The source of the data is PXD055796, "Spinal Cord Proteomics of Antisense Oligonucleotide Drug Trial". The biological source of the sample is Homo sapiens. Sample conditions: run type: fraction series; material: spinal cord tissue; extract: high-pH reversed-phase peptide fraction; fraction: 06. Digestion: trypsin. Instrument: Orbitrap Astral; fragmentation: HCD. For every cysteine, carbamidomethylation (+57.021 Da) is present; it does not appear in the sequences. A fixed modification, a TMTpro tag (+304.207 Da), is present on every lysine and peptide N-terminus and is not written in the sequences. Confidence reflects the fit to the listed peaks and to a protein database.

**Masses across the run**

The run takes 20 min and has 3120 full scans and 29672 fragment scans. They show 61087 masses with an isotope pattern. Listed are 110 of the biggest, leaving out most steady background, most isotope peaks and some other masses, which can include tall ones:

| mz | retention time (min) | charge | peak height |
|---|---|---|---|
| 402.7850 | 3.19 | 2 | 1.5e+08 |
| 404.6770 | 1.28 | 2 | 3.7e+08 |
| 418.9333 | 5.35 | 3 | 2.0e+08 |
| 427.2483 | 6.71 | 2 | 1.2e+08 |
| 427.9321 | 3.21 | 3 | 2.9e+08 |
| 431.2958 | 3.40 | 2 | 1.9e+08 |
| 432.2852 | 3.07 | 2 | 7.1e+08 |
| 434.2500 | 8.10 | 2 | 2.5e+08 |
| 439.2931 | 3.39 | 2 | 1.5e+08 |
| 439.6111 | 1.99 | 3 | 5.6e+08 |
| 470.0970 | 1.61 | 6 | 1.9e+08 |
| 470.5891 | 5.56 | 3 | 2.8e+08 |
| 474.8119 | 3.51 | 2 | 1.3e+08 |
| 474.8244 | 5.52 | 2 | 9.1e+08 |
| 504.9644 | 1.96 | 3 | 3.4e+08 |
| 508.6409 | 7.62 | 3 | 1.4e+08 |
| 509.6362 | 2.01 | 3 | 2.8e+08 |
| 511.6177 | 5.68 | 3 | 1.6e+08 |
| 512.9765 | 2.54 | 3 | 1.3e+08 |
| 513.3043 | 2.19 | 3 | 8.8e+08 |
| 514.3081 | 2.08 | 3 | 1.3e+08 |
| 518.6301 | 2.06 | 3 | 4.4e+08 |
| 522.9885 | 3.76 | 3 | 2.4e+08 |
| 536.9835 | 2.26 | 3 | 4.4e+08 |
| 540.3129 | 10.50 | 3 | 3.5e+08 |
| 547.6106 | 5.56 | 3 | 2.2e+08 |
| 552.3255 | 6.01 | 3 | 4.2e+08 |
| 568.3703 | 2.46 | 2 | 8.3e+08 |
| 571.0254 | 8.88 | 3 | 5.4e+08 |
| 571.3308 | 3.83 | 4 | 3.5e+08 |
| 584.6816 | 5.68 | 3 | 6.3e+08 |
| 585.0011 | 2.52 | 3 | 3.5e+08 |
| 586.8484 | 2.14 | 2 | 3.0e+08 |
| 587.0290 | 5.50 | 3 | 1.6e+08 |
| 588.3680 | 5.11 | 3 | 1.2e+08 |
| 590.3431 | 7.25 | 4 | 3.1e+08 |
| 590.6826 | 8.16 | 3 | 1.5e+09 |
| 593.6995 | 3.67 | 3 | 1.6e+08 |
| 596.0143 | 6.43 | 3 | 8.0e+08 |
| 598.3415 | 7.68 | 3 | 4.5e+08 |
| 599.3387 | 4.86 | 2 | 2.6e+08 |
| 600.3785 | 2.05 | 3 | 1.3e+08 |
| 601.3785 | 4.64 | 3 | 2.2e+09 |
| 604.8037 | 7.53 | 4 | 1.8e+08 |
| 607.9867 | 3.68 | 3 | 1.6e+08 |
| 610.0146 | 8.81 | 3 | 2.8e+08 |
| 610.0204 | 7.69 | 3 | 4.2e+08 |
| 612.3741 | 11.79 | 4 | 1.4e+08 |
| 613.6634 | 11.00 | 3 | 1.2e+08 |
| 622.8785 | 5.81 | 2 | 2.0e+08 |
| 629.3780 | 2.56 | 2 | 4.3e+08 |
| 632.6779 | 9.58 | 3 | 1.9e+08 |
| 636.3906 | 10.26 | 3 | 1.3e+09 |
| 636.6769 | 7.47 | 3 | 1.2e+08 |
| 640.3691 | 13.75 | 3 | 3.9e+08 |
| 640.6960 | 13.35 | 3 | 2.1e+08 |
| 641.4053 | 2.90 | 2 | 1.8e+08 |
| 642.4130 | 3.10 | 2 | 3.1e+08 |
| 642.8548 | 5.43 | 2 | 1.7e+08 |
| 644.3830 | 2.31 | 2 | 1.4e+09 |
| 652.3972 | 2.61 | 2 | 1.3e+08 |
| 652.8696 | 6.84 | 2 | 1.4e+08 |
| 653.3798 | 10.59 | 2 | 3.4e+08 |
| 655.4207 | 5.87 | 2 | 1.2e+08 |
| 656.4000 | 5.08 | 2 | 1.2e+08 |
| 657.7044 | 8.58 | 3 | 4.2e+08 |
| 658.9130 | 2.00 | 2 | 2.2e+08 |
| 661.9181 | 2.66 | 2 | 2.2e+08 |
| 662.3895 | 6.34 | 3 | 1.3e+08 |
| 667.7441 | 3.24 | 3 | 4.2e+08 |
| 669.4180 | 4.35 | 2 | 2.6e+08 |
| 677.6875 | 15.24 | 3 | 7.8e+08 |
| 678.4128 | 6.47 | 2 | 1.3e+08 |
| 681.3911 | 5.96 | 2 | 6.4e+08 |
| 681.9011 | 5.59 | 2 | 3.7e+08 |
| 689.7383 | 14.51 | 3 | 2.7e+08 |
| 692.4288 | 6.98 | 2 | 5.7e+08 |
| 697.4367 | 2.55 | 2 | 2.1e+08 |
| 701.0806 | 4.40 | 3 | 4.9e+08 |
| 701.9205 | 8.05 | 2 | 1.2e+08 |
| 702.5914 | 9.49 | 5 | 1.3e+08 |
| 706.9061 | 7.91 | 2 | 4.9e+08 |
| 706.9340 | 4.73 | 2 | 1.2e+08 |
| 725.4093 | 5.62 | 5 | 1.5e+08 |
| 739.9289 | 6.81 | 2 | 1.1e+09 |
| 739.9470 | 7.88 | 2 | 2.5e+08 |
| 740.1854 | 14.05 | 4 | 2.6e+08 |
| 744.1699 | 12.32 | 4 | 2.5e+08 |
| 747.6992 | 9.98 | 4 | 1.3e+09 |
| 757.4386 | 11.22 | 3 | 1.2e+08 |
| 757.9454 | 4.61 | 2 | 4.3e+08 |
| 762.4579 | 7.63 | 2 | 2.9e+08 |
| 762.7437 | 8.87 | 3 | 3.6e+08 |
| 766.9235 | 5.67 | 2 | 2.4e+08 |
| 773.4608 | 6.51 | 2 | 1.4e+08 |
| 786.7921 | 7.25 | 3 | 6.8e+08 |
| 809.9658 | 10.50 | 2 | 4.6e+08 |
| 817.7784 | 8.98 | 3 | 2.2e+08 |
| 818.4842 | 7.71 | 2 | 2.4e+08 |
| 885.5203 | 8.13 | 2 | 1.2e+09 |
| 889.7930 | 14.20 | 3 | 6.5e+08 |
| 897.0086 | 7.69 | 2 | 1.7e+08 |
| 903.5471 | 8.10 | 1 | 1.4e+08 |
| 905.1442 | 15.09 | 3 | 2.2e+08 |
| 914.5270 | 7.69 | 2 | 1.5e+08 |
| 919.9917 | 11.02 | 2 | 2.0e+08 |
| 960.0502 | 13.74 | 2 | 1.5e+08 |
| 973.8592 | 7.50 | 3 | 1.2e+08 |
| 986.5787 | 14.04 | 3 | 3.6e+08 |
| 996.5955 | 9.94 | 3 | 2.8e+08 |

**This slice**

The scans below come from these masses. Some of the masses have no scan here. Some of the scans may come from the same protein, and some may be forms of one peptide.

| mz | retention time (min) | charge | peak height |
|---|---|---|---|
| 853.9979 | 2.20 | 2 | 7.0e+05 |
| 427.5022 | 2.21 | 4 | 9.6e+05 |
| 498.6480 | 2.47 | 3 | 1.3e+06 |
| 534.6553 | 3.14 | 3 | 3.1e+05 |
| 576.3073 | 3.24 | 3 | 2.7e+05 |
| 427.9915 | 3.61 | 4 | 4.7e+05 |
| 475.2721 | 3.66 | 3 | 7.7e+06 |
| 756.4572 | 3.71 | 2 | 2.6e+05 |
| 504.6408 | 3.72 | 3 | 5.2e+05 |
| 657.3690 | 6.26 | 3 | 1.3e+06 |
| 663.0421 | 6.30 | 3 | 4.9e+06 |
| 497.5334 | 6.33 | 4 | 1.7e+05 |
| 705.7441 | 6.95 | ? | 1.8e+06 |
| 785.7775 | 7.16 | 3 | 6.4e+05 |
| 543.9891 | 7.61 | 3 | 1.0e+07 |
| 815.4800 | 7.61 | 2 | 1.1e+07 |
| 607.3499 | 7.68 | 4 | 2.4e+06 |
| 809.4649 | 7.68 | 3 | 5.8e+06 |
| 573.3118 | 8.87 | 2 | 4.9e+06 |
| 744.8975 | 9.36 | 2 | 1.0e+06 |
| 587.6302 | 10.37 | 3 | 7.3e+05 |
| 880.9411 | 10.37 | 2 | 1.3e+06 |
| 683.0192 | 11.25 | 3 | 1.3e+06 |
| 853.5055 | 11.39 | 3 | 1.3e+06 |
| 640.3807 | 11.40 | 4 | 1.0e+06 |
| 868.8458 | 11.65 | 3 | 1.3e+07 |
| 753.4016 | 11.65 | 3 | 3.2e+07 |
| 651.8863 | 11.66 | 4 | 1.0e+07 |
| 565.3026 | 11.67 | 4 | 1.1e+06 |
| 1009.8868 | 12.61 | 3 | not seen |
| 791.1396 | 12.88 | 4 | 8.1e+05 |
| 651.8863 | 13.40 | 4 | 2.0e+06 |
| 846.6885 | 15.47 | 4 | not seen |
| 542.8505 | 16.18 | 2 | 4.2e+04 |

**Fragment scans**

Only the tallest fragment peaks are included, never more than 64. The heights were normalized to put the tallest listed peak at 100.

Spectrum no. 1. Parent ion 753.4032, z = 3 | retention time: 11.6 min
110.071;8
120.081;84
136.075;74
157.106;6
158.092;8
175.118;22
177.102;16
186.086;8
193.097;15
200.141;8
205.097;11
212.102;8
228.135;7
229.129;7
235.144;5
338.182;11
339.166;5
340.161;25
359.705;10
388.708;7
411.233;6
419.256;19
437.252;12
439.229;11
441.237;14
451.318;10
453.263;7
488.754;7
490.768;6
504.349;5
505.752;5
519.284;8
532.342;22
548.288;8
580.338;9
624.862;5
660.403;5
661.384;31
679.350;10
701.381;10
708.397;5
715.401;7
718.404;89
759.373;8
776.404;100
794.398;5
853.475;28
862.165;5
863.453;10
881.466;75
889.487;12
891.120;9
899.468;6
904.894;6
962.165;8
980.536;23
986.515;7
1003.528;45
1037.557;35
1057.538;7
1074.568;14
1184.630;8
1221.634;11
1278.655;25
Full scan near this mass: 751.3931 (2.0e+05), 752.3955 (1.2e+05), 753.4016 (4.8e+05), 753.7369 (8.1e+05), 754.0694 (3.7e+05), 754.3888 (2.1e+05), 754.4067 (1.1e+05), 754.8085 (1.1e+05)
Ions assigned: 175.12 = y(1) +R; 338.18 = y(2) +Y; 437.25 = y(3) +V; 679.35 = y(5) +NQ; 776.40 = y(6) +P; 388.71 = y(6)++; 889.49 = y(7) +L; 1003.53 = y(8) +N; 1074.57 = y(9) +A; 1221.63 = y(10) +F; 1278.66 = y(11) +G; 419.26 = b(1) +N; 532.34 = b(2) +L; 661.38 = b(3) +E; 718.40 = b(4) +G; 881.47 = b(5) +Y; 980.54 = b(6) +V; 1037.56 = b(7) +G; 1184.63 = b(8) +F; 158.09 = y(1)-NH3; 548.29 = y(4)-NH3; 759.37 = y(6)-NH3; 1057.54 = y(9)-NH3; 701.38 = b(4)-NH3; 863.45 = b(5)-H2O; 504.35 = a(2); 853.48 = a(5); 177.10 = int GF-CO; 186.09 = int AN; 200.14 = int NL-CO; 205.10 = int GF; 212.10 = int PN; 228.14 = int NL; 340.16 = int PNQ; 439.23 = int NLPN; 120.08 = immonium F; 136.08 = immonium Y
Possible peptides:
#1 NLEGYVGFANLPNQVYR	99%
From: Septin-7 (SEPTIN7, Q16181)

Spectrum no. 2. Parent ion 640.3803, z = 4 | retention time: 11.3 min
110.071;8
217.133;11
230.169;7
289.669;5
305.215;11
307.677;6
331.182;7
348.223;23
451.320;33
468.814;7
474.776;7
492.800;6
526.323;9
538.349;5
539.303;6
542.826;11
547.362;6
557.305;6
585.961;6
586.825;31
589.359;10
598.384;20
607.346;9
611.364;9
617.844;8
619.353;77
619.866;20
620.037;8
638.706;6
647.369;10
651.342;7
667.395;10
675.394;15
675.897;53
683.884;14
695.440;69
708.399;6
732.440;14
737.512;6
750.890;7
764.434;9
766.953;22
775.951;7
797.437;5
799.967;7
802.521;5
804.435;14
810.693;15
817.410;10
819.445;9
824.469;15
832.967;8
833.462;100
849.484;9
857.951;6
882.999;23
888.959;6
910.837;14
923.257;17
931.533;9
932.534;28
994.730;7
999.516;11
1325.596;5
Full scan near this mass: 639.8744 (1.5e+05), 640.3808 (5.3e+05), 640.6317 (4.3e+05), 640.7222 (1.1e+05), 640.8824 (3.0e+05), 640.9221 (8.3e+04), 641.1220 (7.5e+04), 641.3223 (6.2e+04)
Ions assigned: 451.32 = y(1) +K; 598.38 = y(2) +F; 695.44 = y(3) +P; 348.22 = y(3)++; 737.51 = b(1) +K; 468.81 = b(3)++ +AQ; 526.32 = b(4)++ +D; 619.35 = b(6)++ +EG; 675.90 = b(7)++ +L; 732.44 = b(8)++ +L; 775.95 = b(9)++ +S; 833.46 = b(10)++ +D; 883.00 = b(11)++ +V; 932.53 = b(12)++ +V; 766.95 = b(9)-H2O++; 824.47 = b(10)-H2O++; 305.22 = whole tag
Possible peptides:
#1 KAQDEGLLSDVVPFK	99%
From: Trifunctional enzyme subunit beta, mitochondrial (HADHB, P55084)

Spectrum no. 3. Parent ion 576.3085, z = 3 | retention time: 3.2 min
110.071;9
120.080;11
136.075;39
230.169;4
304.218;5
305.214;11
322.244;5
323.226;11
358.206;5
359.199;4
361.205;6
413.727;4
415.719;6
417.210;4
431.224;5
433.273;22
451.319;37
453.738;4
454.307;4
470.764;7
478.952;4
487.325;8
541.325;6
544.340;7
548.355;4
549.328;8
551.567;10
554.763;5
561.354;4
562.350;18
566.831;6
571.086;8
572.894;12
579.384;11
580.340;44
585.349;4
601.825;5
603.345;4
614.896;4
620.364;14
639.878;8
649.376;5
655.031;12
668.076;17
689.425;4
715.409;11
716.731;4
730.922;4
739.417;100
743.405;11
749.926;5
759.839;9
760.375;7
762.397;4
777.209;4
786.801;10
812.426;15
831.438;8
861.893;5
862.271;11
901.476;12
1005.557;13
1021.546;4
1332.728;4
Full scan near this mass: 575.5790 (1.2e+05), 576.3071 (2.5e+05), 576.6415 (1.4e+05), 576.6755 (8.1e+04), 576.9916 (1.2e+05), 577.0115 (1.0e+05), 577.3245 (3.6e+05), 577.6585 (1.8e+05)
Ions assigned: 451.32 = y(1) +K; 579.38 = y(2) +Q; 739.42 = y(3) +C; 413.73 = y(4)++ +S; 433.27 = b(1) +Q; 580.34 = b(2) +F; 743.41 = b(3) +Y; 901.48 = b(5) +SA; 562.35 = y(2)-NH3; 812.43 = b(4)-H2O; 715.41 = a(3); 120.08 = immonium F; 136.08 = immonium Y; 305.21 = whole tag
Possible peptides:
#1 QFYSASCQK	99%
From: Laminin subunit gamma-3 (LAMC3, Q9Y6N6)

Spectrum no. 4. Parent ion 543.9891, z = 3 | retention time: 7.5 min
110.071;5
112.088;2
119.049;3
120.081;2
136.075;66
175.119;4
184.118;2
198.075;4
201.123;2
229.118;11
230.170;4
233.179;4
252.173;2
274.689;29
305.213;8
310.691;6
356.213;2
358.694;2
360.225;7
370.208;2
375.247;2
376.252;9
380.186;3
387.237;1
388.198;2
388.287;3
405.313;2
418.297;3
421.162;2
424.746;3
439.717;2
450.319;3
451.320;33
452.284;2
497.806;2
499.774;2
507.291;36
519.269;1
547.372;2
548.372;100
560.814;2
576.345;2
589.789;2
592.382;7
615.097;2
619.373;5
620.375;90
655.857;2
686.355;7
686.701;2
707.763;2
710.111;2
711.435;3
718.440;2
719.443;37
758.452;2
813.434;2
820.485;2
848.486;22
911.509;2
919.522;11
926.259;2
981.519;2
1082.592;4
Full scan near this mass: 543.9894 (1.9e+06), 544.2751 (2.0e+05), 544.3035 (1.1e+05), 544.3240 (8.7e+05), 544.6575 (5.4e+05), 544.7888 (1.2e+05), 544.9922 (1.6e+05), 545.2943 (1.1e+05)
Ions assigned: 451.32 = y(1) +K; 548.37 = y(2) +P; 274.69 = y(2)++; 711.44 = y(3) +Y; 911.51 = y(5) +EA; 376.25 = b(1) +A; 507.29 = b(2) +M; 620.38 = b(3) +I; 719.44 = b(4) +V; 848.49 = b(5) +E; 919.52 = b(6) +A; 1082.59 = b(7) +Y; 592.38 = a(3); 820.49 = a(5); 201.12 = int VE-CO; 229.12 = int VE; 136.08 = immonium Y; 305.21 = whole tag
Possible peptides:
#1 AMIVEAYPK	99%
From: Trifunctional enzyme subunit beta, mitochondrial (HADHB, P55084)

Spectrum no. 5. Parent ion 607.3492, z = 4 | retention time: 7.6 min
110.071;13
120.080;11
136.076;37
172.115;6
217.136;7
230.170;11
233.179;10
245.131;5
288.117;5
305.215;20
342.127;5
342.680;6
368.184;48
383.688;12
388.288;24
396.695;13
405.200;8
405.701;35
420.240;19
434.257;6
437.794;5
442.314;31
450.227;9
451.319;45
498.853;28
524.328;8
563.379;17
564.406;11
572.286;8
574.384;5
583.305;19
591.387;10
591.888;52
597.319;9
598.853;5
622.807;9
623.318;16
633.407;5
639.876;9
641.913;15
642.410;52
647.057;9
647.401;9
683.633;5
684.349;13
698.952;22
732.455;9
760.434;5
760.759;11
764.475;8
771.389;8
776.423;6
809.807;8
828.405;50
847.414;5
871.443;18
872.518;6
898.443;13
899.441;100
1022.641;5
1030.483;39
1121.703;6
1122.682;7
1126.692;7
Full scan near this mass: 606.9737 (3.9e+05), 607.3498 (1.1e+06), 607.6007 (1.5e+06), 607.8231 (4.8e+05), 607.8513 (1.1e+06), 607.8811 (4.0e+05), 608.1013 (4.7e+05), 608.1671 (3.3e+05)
Ions assigned: 451.32 = y(1) +K; 442.31 = y(2)++ +K; 498.85 = y(3)++ +L; 563.38 = y(4)++ +E; 591.89 = y(5)++ +G; 642.41 = y(6)++ +T; 698.95 = y(7)++ +L; 764.48 = y(8)++ +M; 420.24 = b(1) +D; 583.31 = b(2) +Y; 684.35 = b(3) +T; 771.39 = b(4) +S; 828.41 = b(5) +G; 899.44 = b(6) +A; 1030.48 = b(7) +M; 633.41 = y(6)-H2O++; 871.44 = a(6); 217.14 = int ML-CO; 245.13 = int ML; 288.12 = int TGE; 732.46 = int GELK; 136.08 = immonium Y; 305.22 = whole tag
Possible peptides:
#1 DYTSGAMLTGELKK	99%
From: Tryptophan--tRNA ligase, cytoplasmic (WARS1, P23381)

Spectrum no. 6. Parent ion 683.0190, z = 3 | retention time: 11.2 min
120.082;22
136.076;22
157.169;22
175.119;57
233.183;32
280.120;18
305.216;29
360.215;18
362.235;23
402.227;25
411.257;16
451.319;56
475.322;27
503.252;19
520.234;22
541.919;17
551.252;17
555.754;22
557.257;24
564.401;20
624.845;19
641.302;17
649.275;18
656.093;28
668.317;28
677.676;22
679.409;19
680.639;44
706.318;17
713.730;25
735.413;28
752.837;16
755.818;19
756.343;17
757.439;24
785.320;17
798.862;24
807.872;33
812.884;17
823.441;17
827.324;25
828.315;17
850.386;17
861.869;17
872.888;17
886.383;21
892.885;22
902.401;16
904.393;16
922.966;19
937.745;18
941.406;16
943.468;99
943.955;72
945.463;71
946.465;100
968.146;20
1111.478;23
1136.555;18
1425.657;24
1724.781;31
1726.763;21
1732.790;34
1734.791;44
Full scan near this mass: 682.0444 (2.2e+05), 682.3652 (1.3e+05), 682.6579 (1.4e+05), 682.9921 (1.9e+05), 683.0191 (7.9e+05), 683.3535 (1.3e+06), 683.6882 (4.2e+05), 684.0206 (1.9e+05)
Ions assigned: 451.32 = y(1) +K; 503.25 = y(6)++; 1425.66 = y(10); 362.24 = b(1) +G; 475.32 = b(2) +I; 679.41 = b(4) +FG; 120.08 = immonium F; 305.22 = whole tag
Possible peptides:
#1 GIFGFTDSDCIGK + a sodium ion in place of a proton (+21.982 Da) (site open)	40%
From: Tryptophan--tRNA ligase, cytoplasmic (WARS1, P23381), if the peptide is right

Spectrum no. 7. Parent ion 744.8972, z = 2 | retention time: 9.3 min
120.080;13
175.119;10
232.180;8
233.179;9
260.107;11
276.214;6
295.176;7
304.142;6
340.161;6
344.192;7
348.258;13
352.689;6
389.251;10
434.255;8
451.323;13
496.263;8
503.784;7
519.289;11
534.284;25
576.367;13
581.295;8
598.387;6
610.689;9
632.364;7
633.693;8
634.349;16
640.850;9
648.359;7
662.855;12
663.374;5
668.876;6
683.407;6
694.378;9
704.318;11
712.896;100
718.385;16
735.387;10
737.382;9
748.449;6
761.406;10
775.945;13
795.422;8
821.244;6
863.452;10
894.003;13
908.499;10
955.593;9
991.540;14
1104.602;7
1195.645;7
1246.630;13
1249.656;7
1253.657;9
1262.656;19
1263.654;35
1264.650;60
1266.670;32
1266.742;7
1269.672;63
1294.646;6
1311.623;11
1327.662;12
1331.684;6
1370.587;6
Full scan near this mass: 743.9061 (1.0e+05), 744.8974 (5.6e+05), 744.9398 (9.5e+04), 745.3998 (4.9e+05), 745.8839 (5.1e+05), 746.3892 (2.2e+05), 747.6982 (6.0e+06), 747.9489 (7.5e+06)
Ions assigned: 175.12 = y(1) +R; 389.25 = y(3) +IT; 795.42 = y(6) +MQF; 908.50 = y(7) +I; 434.26 = b(1) +E; 581.30 = b(2) +M(ox); 694.38 = b(3) +I; 519.29 = y(4)-NH3; 991.54 = y(8)-CH4SO; 712.90 = prec-CH4SO++; 120.08 = immonium F
Possible peptides:
#1 EM(ox)IMQFITR	90%
From: Dynamin-3 (DNM3, Q9UQ16)

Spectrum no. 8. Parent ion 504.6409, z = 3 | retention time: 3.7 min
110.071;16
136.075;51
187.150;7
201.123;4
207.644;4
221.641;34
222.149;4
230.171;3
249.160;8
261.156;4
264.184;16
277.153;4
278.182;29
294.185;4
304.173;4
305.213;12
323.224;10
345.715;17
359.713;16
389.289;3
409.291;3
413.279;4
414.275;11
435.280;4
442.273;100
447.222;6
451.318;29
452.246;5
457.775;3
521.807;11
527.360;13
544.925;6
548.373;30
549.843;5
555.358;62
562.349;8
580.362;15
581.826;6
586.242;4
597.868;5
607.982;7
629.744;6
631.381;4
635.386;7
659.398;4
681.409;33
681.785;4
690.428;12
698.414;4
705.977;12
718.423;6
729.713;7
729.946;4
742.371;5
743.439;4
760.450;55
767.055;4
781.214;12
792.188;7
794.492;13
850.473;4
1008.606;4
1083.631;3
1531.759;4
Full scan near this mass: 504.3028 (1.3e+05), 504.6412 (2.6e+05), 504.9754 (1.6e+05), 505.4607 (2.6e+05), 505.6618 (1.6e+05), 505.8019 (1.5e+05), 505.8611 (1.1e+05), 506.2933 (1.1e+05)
Ions assigned: 451.32 = y(1) +K; 580.36 = y(2) +E; 681.41 = y(3) +T; 794.49 = y(4) +L; 442.27 = b(1) +H; 221.64 = b(1)++; 555.36 = b(2) +L; 278.18 = b(2)++; 718.42 = b(3) +Y; 359.71 = b(3)++; 562.35 = y(2)-H2O; 457.78 = b(5)-H2O++; 414.28 = a(1); 527.36 = a(2); 690.43 = a(3); 249.16 = int LY-CO; 277.15 = int LY; 110.07 = immonium H; 136.08 = immonium Y; 305.21 = whole tag
Possible peptides:
#1 HLYLTEK	98%
From: E3 ubiquitin-protein ligase UBR4 (UBR4, Q5T4S7)

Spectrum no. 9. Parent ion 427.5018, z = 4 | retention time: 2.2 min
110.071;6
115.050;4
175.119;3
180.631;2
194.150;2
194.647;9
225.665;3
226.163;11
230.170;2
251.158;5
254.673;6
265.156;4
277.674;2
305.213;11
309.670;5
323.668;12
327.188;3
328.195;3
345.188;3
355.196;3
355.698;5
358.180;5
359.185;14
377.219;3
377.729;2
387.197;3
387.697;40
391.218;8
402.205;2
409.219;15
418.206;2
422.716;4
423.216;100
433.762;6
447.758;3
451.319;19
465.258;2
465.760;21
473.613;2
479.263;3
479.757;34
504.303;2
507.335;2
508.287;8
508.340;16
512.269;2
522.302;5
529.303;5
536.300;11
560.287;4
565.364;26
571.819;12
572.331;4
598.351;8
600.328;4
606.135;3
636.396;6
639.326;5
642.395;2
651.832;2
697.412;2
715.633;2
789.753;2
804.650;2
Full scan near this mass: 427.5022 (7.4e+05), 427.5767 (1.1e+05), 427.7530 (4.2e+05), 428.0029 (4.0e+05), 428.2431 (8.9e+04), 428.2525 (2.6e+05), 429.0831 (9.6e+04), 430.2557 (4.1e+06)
Ions assigned: 451.32 = y(1) +K; 226.16 = y(1)++; 508.34 = y(2) +G; 254.67 = y(2)++; 565.36 = y(3) +G; 636.40 = y(4) +A; 323.67 = b(3)++ +M(ox)GH; 359.19 = b(4)++ +A; 387.70 = b(5)++ +G; 423.22 = b(6)++ +A; 479.76 = b(7)++ +I; 536.30 = b(8)++ +I; 571.82 = b(9)++ +A; 600.33 = b(10)++ +G; 115.05 = int GG; 110.07 = immonium H; 305.21 = whole tag
Possible peptides:
#1 M(ox)GHAGAIIAGGK	99%
From: Succinate--CoA ligase [ADP/GDP-forming] subunit alpha, mitochondrial (SUCLG1, P53597)

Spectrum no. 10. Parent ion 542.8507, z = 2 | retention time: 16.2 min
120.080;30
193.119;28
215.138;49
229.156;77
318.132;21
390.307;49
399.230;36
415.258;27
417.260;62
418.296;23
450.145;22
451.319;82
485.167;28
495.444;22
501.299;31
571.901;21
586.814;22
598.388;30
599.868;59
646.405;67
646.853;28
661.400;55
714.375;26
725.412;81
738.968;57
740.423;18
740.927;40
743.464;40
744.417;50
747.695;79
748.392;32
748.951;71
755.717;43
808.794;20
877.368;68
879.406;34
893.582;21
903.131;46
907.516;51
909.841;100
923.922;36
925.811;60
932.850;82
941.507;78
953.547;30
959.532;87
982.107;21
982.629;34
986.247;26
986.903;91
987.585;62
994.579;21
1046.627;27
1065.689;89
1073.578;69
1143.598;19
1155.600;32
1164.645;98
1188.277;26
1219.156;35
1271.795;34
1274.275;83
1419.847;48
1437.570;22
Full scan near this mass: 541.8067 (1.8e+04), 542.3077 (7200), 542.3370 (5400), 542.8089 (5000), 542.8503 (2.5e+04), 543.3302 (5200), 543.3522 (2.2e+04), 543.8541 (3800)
Ions assigned: no assignments
Possible peptides: no confident match

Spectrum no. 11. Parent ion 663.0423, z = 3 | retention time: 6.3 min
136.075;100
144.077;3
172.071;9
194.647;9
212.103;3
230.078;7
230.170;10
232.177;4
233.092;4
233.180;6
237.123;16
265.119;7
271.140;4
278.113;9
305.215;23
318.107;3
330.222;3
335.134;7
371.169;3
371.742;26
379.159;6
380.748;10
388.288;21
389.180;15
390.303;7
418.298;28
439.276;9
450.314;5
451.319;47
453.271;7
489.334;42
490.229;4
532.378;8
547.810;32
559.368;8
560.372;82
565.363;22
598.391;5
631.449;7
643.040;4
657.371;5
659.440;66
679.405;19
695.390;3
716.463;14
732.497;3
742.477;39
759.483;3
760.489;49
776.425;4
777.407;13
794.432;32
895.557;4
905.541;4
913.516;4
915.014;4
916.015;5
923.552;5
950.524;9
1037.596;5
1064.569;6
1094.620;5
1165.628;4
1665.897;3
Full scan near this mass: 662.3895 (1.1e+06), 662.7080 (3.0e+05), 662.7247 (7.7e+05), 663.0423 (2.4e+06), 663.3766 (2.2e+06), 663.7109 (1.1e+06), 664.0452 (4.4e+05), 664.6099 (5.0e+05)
Ions assigned: 451.32 = y(1) +K; 565.36 = y(2) +N; 679.41 = y(3) +N; 794.43 = y(4) +D; 950.52 = y(6) +GV; 1064.57 = y(7) +N; 418.30 = b(1) +L; 489.33 = b(2) +A; 560.37 = b(3) +A; 659.44 = b(4) +V; 760.49 = b(5) +T; 923.55 = b(6) +Y; 1037.60 = b(7) +N; 1094.62 = b(8) +G; 776.43 = y(4)-H2O; 777.41 = y(4)-NH3; 742.48 = b(5)-H2O; 905.54 = b(6)-H2O; 390.30 = a(1); 532.38 = a(3); 631.45 = a(4); 732.50 = a(5); 895.56 = a(6); 657.37 = prec-NH3+++; 144.08 = int NG-CO; 172.07 = int NG; 230.08 = int DN; 237.12 = int TY-CO; 265.12 = int TY; 271.14 = int NGV; 278.11 = int YN; 335.13 = int YNG; 379.16 = int TYN; 136.08 = immonium Y; 305.22 = whole tag
Possible peptides:
#1 LAAVTYNGVDNNK	99%
From: Septin-7 (SEPTIN7, Q16181)

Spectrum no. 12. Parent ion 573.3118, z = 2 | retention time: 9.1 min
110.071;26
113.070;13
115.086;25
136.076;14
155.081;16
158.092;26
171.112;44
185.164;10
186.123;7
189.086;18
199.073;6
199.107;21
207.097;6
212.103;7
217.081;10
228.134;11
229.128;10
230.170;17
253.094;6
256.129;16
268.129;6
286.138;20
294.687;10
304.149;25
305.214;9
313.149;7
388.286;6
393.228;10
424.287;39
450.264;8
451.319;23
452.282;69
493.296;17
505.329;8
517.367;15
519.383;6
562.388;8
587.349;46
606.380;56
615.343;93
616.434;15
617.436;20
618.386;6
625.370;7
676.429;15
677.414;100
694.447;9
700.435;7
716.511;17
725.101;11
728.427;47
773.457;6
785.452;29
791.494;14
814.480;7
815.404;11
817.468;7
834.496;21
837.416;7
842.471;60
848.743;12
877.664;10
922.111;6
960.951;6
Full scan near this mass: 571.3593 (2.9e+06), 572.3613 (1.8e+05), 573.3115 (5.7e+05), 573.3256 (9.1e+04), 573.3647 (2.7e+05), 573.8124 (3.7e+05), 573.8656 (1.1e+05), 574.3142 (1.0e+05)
Ions assigned: 207.10 = y(2) +TS; 304.15 = y(3) +P; 452.28 = b(1) +F; 615.34 = b(2) +Y; 728.43 = b(3) +L; 785.45 = b(4) +G; 842.47 = b(5) +G; 189.09 = y(2)-H2O; 286.14 = y(3)-H2O; 424.29 = a(1); 587.35 = a(2); 700.44 = a(3); 814.48 = a(5); 212.10 = int GGP; 228.13 = int LGG; 256.13 = int GPT; 313.15 = int GGPT; 136.08 = immonium Y; 305.21 = whole tag
Possible peptides:
#1 FYLGGPTS	99%
From: Sorting and assembly machinery component 50 homolog (SAMM50, Q9Y512)

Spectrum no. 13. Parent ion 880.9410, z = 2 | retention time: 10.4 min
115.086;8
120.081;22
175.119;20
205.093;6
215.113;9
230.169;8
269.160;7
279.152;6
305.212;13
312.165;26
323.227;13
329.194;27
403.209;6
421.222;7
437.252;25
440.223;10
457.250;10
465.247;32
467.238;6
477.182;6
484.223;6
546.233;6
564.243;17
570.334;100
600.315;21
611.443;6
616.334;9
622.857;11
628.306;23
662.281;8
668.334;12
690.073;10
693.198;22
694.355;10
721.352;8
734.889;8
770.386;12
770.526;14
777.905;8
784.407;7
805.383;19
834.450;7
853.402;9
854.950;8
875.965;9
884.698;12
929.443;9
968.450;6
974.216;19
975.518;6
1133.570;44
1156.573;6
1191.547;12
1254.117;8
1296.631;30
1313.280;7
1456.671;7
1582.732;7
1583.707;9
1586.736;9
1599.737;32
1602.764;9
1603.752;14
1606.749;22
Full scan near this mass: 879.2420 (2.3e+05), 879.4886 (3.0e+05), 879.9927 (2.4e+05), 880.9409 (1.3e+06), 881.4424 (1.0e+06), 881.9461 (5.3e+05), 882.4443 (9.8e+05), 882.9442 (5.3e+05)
Ions assigned: 175.12 = y(1) +R; 329.19 = y(3) +PG; 457.25 = y(4) +Q; 570.33 = y(5) +L; 1133.57 = y(10); 1296.63 = y(11) +Y; 465.25 = b(1) +C; 628.31 = b(2) +Y; 929.44 = b(5) +PGF; 1191.55 = b(7) +FD; 1586.74 = b(11); 215.11 = y(2)-NH3; 312.17 = y(3)-NH3; 440.22 = y(4)-NH3; 668.33 = y(6)-NH3; 437.25 = a(1); 600.32 = a(2); 564.24 = int PGFFD; 120.08 = immonium F; 305.21 = whole tag
Possible peptides:
#1 CYPGFFDLQPGR	99%
From: Laminin subunit gamma-3 (LAMC3, Q9Y6N6)

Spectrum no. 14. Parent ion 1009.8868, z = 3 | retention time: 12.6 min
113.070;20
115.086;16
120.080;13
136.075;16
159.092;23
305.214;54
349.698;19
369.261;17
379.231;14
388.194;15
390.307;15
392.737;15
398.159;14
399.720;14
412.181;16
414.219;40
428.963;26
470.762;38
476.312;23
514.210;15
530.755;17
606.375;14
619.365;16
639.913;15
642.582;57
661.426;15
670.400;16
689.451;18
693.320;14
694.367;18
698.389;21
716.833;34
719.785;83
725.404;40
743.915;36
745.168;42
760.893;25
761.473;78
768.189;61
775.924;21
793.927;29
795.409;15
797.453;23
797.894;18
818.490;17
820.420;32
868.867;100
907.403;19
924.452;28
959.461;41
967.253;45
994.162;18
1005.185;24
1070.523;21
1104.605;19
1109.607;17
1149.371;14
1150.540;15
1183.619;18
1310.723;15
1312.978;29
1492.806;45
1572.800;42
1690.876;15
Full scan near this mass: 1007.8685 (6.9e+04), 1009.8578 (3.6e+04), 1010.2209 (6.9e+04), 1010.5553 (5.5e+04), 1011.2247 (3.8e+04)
Ions assigned: 1070.52 = y(9); 1492.81 = y(13); 698.39 = b(4); 349.70 = b(4)++; 414.22 = b(5)++ +E; 470.76 = b(6)++ +L; 619.37 = b(9)++ +ILA; 670.40 = a(4); 136.08 = immonium Y; 305.21 = whole tag
Possible peptides:
#1 ANHAELILANPSPVLIYQISSSETR	90%
From: Squalene monooxygenase (SQLE, Q14534)

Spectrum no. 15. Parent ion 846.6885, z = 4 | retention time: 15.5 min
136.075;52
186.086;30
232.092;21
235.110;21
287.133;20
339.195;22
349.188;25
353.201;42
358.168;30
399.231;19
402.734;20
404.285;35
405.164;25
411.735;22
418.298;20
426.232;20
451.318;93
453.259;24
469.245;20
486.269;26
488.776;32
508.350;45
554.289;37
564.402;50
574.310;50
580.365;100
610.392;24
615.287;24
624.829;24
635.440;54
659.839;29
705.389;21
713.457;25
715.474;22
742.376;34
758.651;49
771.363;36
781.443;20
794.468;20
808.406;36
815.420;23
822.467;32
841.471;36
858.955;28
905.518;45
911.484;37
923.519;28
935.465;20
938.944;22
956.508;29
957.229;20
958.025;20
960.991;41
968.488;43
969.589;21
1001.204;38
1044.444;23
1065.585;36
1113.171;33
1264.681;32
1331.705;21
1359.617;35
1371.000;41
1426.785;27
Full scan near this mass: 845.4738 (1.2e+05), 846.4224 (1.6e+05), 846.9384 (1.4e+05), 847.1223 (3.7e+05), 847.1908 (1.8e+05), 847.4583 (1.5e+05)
Ions assigned: 451.32 = y(1) +K; 580.37 = y(2) +E; 911.48 = y(5) +MAE; 1426.79 = y(10); 822.47 = b(5); 923.52 = b(6) +T; 1065.59 = b(8) +AA; 705.39 = b(4)-H2O; 905.52 = b(6)-H2O; 794.47 = a(5); 287.13 = int GASA; 136.08 = immonium Y
Possible peptides:
#1 PYGTVTAANSSFLTDGASAMLIMAEEK	90%
From: Trifunctional enzyme subunit beta, mitochondrial (HADHB, P55084)

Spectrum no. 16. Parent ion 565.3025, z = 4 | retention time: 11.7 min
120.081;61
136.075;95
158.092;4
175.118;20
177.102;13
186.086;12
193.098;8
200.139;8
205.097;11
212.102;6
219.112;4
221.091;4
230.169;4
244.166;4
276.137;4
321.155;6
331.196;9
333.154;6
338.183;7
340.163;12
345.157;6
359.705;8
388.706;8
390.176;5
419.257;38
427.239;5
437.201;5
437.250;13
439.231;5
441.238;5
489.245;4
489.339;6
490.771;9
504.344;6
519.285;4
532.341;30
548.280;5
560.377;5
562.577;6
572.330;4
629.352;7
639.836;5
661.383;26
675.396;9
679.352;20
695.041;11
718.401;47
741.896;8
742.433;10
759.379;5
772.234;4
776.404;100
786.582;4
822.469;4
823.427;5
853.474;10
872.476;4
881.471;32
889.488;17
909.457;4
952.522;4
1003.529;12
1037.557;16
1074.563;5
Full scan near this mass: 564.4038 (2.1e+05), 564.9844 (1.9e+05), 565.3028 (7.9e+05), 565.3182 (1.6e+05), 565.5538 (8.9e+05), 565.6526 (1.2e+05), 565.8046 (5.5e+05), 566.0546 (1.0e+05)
The same neutral mass as scan 1, at another charge and at about the same time. The peaks in common include scan 1's y(2), y(3), y(5), y(6), y(6)++, y(7), y(8) and y(9).
Ions assigned: 175.12 = y(1) +R; 338.18 = y(2) +Y; 437.25 = y(3) +V; 679.35 = y(5) +NQ; 776.40 = y(6) +P; 388.71 = y(6)++; 889.49 = y(7) +L; 1003.53 = y(8) +N; 1074.56 = y(9) +A; 639.84 = y(11)++ +GF; 419.26 = b(1) +N; 532.34 = b(2) +L; 661.38 = b(3) +E; 718.40 = b(4) +G; 881.47 = b(5) +Y; 1037.56 = b(7) +VG; 158.09 = y(1)-NH3; 321.16 = y(2)-NH3; 548.28 = y(4)-NH3; 759.38 = y(6)-NH3; 504.34 = a(2); 853.47 = a(5); 177.10 = int GF-CO; 186.09 = int AN; 193.10 = int GY-CO; 205.10 = int GF; 212.10 = int PN; 219.11 = int FA; 221.09 = int GY; 333.15 = int FAN; 340.16 = int PNQ; 390.18 = int GFAN; 439.23 = int NLPN; 120.08 = immonium F; 136.08 = immonium Y
Possible peptides:
#1 NLEGYVGFANLPNQVYR	99%
From: Septin-7 (SEPTIN7, Q16181)

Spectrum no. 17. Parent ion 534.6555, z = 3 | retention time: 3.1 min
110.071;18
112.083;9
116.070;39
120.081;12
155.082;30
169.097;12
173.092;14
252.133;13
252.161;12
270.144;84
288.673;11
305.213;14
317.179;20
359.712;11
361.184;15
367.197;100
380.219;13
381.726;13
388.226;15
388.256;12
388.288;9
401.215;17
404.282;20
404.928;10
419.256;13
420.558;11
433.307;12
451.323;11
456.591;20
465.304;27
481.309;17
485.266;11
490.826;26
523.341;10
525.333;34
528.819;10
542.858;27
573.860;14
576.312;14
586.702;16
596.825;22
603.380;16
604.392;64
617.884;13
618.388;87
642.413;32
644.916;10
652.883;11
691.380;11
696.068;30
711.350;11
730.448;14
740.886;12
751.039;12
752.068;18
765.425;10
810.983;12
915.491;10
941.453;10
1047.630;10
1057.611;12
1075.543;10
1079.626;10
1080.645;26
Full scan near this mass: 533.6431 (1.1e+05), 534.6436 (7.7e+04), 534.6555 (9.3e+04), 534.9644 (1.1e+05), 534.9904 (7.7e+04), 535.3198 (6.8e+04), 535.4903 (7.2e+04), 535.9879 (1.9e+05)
Ions assigned: 116.07 = y(1) +P; 173.09 = y(2) +G; 270.14 = y(3) +P; 367.20 = y(4) +P; 490.83 = b(4)++; 618.39 = b(7)++ +SPA; 155.08 = y(2)-H2O; 252.13 = y(3)-H2O; 525.33 = b(5)-H2O++; 573.86 = b(6)-H2O++; 305.21 = whole tag
Possible peptides:
#1 KGVSSPAPPGP	99%
From: Microtubule-associated serine/threonine-protein kinase 1 (MAST1, Q9Y2H9)

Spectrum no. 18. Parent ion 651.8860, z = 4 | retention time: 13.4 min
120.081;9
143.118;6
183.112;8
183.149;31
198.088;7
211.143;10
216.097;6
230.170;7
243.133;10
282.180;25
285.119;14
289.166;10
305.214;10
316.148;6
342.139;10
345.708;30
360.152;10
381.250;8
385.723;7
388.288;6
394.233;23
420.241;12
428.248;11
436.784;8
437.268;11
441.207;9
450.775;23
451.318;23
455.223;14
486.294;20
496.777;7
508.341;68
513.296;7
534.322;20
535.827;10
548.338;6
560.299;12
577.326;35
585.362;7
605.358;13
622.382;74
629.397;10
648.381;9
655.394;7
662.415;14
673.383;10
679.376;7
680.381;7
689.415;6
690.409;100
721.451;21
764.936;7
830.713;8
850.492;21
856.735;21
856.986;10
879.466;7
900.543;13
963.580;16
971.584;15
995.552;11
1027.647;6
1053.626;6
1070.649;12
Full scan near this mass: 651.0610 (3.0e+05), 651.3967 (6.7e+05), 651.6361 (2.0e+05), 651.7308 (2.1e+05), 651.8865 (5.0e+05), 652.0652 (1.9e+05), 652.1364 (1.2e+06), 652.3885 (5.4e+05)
Ions assigned: 451.32 = y(1) +K; 508.34 = y(2) +G; 622.38 = y(3) +N; 721.45 = y(4) +V; 850.49 = y(5) +E; 963.58 = y(6) +I; 420.24 = b(1) +D; 577.33 = b(2) +R(cit); 289.17 = b(2)++; 690.41 = b(3) +L; 345.71 = b(3)++; 394.23 = b(4)++ +P; 900.54 = b(5) +L; 450.78 = b(5)++; 971.58 = b(6) +A; 486.29 = b(6)++; 1070.65 = b(7) +V; 535.83 = b(7)++; 585.36 = b(8)++ +V; 764.94 = b(12)++; 605.36 = y(3)-NH3; 560.30 = b(2)-NH3; 673.38 = b(3)-NH3; 385.72 = b(4)-NH3++; 1053.63 = b(7)-NH3; 648.38 = b(10)-H2O++; 662.42 = a(3); 183.15 = int LP-CO; 198.09 = int NT-H2O; 211.14 = int LP; 216.10 = int NT; 243.13 = int IE; 282.18 = int PLA; 360.15 = int GSNT; 381.25 = int PLAV; 305.21 = whole tag
Possible peptides:
#1 DR(cit)LPLAVVGSNTIIEVNGK	90%
From: Septin-7 (SEPTIN7, Q16181)

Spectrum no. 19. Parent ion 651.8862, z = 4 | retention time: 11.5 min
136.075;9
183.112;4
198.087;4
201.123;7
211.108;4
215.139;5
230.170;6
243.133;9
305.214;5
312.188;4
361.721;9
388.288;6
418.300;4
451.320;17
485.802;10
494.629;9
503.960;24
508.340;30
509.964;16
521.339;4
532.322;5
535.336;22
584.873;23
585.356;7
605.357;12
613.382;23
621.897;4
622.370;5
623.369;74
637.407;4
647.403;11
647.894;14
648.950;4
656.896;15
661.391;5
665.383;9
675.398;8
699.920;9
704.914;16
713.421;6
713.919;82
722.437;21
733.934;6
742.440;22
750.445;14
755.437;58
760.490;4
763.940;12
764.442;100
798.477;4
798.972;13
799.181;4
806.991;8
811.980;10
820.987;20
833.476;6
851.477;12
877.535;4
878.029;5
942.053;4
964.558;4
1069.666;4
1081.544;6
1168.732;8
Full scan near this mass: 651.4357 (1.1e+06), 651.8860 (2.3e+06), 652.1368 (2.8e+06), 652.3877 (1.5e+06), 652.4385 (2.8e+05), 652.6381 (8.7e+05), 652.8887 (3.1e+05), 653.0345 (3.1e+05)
Ions assigned: 451.32 = y(1) +K; 508.34 = y(2) +G; 623.37 = y(3) +N(deam); 312.19 = y(3)++; 722.44 = y(4) +V; 361.72 = y(4)++; 851.48 = y(5) +E; 964.56 = y(6) +I; 485.80 = b(6)++; 1069.67 = b(7) +V; 535.34 = b(7)++; 1168.73 = b(8) +V; 584.87 = b(8)++; 613.38 = b(9)++ +G; 656.90 = b(10)++ +S; 713.92 = b(11)++ +N; 764.44 = b(12)++ +T; 820.99 = b(13)++ +I; 877.54 = b(14)++ +I; 942.05 = b(15)++ +E; 605.36 = y(3)-H2O; 833.48 = y(5)-H2O; 647.89 = b(10)-H2O++; 704.91 = b(11)-H2O++; 755.44 = b(12)-H2O++; 811.98 = b(13)-H2O++; 215.14 = int TI; 243.13 = int IE; 305.21 = whole tag; 878.03 = b(14)++ 13C
Possible peptides:
#1 DRLPLAVVGSNTIIEVN(deam)GK	99%
From: Septin-7 (SEPTIN7, Q16181)

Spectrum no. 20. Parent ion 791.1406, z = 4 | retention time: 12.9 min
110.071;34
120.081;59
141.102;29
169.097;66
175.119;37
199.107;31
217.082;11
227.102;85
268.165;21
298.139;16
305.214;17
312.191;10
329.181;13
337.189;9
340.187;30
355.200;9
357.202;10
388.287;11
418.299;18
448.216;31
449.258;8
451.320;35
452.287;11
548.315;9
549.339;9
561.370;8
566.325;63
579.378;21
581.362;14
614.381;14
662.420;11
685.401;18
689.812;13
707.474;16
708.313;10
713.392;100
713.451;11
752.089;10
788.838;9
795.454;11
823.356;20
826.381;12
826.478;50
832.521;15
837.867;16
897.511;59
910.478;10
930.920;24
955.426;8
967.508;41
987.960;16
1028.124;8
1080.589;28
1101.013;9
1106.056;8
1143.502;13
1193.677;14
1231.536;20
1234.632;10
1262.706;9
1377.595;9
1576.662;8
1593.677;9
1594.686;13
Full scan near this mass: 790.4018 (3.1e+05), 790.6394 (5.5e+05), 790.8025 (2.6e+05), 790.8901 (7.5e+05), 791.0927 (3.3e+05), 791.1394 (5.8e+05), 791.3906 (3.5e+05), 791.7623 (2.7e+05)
Ions assigned: 175.12 = y(1) +R; 448.22 = y(4) +SAD; 452.29 = b(1) +F; 566.33 = b(2) +N; 713.39 = b(3) +F; 826.48 = b(4) +L; 897.51 = b(5) +A; 826.38 = y(8)-CH4SO; 955.43 = y(9)-CH4SO; 1143.50 = y(11)-CH4SO; 1377.60 = y(13)-CH4SO; 1593.68 = y(15)-CH4SO; 548.32 = b(2)-H2O; 685.40 = a(3); 268.17 = int PAV; 298.14 = int APE; 340.19 = int PEL; 355.20 = int PAVS; 110.07 = immonium H; 120.08 = immonium F; 305.21 = whole tag; 1594.69 = y(15)-CH4SO 13C
Possible peptides:
#1 FNFLAPELPAVSEFSTSETM(ox)GHSADR picked at isotope +1	70%
From: Trifunctional enzyme subunit beta, mitochondrial (HADHB, P55084), if the peptide is right

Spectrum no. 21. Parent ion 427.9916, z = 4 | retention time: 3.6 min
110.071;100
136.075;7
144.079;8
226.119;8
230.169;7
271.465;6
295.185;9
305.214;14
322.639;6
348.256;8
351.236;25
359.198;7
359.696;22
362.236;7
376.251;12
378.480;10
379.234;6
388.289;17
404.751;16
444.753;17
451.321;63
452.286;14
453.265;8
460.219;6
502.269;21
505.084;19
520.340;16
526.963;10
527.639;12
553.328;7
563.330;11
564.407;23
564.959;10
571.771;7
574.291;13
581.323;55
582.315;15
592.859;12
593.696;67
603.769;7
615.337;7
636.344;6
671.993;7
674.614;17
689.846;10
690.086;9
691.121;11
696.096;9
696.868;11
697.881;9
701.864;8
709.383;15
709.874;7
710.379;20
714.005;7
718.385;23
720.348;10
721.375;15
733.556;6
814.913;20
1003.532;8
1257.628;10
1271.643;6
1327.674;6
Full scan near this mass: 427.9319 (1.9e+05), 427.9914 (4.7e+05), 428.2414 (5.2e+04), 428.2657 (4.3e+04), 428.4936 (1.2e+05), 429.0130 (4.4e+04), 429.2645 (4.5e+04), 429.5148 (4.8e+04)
Ions assigned: no assignments
Possible peptides: none found

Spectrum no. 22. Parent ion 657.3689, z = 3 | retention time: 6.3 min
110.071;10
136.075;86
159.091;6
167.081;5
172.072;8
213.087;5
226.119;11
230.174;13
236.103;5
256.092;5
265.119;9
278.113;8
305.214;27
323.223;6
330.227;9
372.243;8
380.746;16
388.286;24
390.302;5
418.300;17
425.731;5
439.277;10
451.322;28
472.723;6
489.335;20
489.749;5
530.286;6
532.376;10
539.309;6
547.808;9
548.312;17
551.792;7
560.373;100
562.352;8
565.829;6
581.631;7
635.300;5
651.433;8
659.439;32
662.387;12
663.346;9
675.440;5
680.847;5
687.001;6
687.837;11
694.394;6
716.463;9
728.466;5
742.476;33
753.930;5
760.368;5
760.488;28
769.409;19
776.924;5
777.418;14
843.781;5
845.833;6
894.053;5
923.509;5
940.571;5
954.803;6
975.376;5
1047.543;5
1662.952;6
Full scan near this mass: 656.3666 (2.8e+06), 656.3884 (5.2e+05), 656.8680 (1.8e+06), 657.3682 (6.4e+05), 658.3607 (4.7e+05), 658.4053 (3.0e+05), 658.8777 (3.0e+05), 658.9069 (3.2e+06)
Ions assigned: 451.32 = y(1) +K; 662.39 = y(3) +N(-nh3)N; 777.42 = y(4) +D; 1047.54 = y(7) +NGV; 418.30 = b(1) +L; 489.34 = b(2) +A; 560.37 = b(3) +A; 659.44 = b(4) +V; 760.49 = b(5) +T; 760.37 = y(4)-NH3; 742.48 = b(5)-H2O; 390.30 = a(1); 532.38 = a(3); 172.07 = int NG; 265.12 = int TY; 278.11 = int YN; 136.08 = immonium Y; 305.21 = whole tag
Possible peptides:
#1 LAAVTYNGVDN(-nh3)NK	35%
#2 LAAVTYNGVDNN(-nh3)K	35%
These differ only in where the modification sits.
From: Septin-7 (SEPTIN7, Q16181), if the peptide is right

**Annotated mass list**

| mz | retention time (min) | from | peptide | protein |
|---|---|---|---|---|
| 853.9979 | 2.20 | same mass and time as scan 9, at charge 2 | M(ox)GHAGAIIAGGK | SUCLG1 |
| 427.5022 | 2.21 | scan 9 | M(ox)GHAGAIIAGGK | SUCLG1 |
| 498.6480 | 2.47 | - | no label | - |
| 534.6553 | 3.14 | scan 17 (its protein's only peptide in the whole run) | KGVSSPAPPGP | MAST1 (rests on one peptide) |
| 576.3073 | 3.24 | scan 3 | QFYSASCQK | LAMC3 |
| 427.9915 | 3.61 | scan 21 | no label | - |
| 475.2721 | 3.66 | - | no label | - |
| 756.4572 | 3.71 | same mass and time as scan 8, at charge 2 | HLYLTEK | UBR4 |
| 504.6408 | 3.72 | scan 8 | HLYLTEK | UBR4 |
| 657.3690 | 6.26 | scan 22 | LAAVTYNGVDN(-nh3)NK (only a guess) | SEPTIN7, if the peptide is right |
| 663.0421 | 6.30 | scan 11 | LAAVTYNGVDNNK | SEPTIN7 |
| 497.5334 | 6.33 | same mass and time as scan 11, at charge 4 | LAAVTYNGVDNNK | SEPTIN7 |
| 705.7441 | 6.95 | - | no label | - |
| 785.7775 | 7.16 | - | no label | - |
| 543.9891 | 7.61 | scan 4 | AMIVEAYPK | HADHB |
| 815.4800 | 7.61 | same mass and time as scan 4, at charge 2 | AMIVEAYPK | HADHB |
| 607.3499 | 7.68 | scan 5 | DYTSGAMLTGELKK | WARS1 |
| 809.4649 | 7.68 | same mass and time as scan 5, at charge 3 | DYTSGAMLTGELKK | WARS1 |
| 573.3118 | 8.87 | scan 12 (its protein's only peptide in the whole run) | FYLGGPTS | SAMM50 (rests on one peptide) |
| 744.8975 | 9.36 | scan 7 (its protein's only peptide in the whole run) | EM(ox)IMQFITR | DNM3 (rests on one peptide) |
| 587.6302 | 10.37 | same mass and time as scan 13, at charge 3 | CYPGFFDLQPGR | LAMC3 |
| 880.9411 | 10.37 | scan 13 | CYPGFFDLQPGR | LAMC3 |
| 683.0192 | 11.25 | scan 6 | GIFGFTDSDCIGK with a sodium ion in place of a proton (+21.982 Da); the site is not settled (only a guess) | WARS1, if the peptide is right |
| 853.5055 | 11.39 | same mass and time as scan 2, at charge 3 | KAQDEGLLSDVVPFK | HADHB |
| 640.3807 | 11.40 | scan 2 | KAQDEGLLSDVVPFK | HADHB |
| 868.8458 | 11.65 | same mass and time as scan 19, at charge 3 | DRLPLAVVGSNTIIEVN(deam)GK | SEPTIN7 |
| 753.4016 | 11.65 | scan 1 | NLEGYVGFANLPNQVYR | SEPTIN7 |
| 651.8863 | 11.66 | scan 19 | DRLPLAVVGSNTIIEVN(deam)GK | SEPTIN7 |
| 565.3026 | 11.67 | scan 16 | NLEGYVGFANLPNQVYR | SEPTIN7 |
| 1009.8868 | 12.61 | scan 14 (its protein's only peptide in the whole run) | ANHAELILANPSPVLIYQISSSETR | SQLE (rests on one peptide) |
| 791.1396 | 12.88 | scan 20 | FNFLAPELPAVSEFSTSETM(ox)GHSADR picked at isotope +1 (uncertain) | HADHB, if the peptide is right |
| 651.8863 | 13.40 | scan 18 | DR(cit)LPLAVVGSNTIIEVNGK | SEPTIN7 |
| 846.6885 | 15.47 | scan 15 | PYGTVTAANSSFLTDGASAMLIMAEEK | HADHB |
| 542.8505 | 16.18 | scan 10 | no label | - |

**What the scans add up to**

- Scans 1, 11, 16, 18 and 19: 3 peptides of Septin-7 (SEPTIN7, Q16181). These scans cover residues 26-42, 242-260 and 314-326 of its 437 residues. Scan 22 may belong here too.
- Scans 2, 4 and 15: 3 peptides of Trifunctional enzyme subunit beta, mitochondrial (HADHB, P55084). These scans cover residues 254-268, 299-325 and 466-474 of its 474 residues. Scan 20 may belong here too.
- Scans 3 and 13: 2 peptides of Laminin subunit gamma-3 (LAMC3, Q9Y6N6). These scans cover residues 161-169 and 901-912 of its 1575 residues.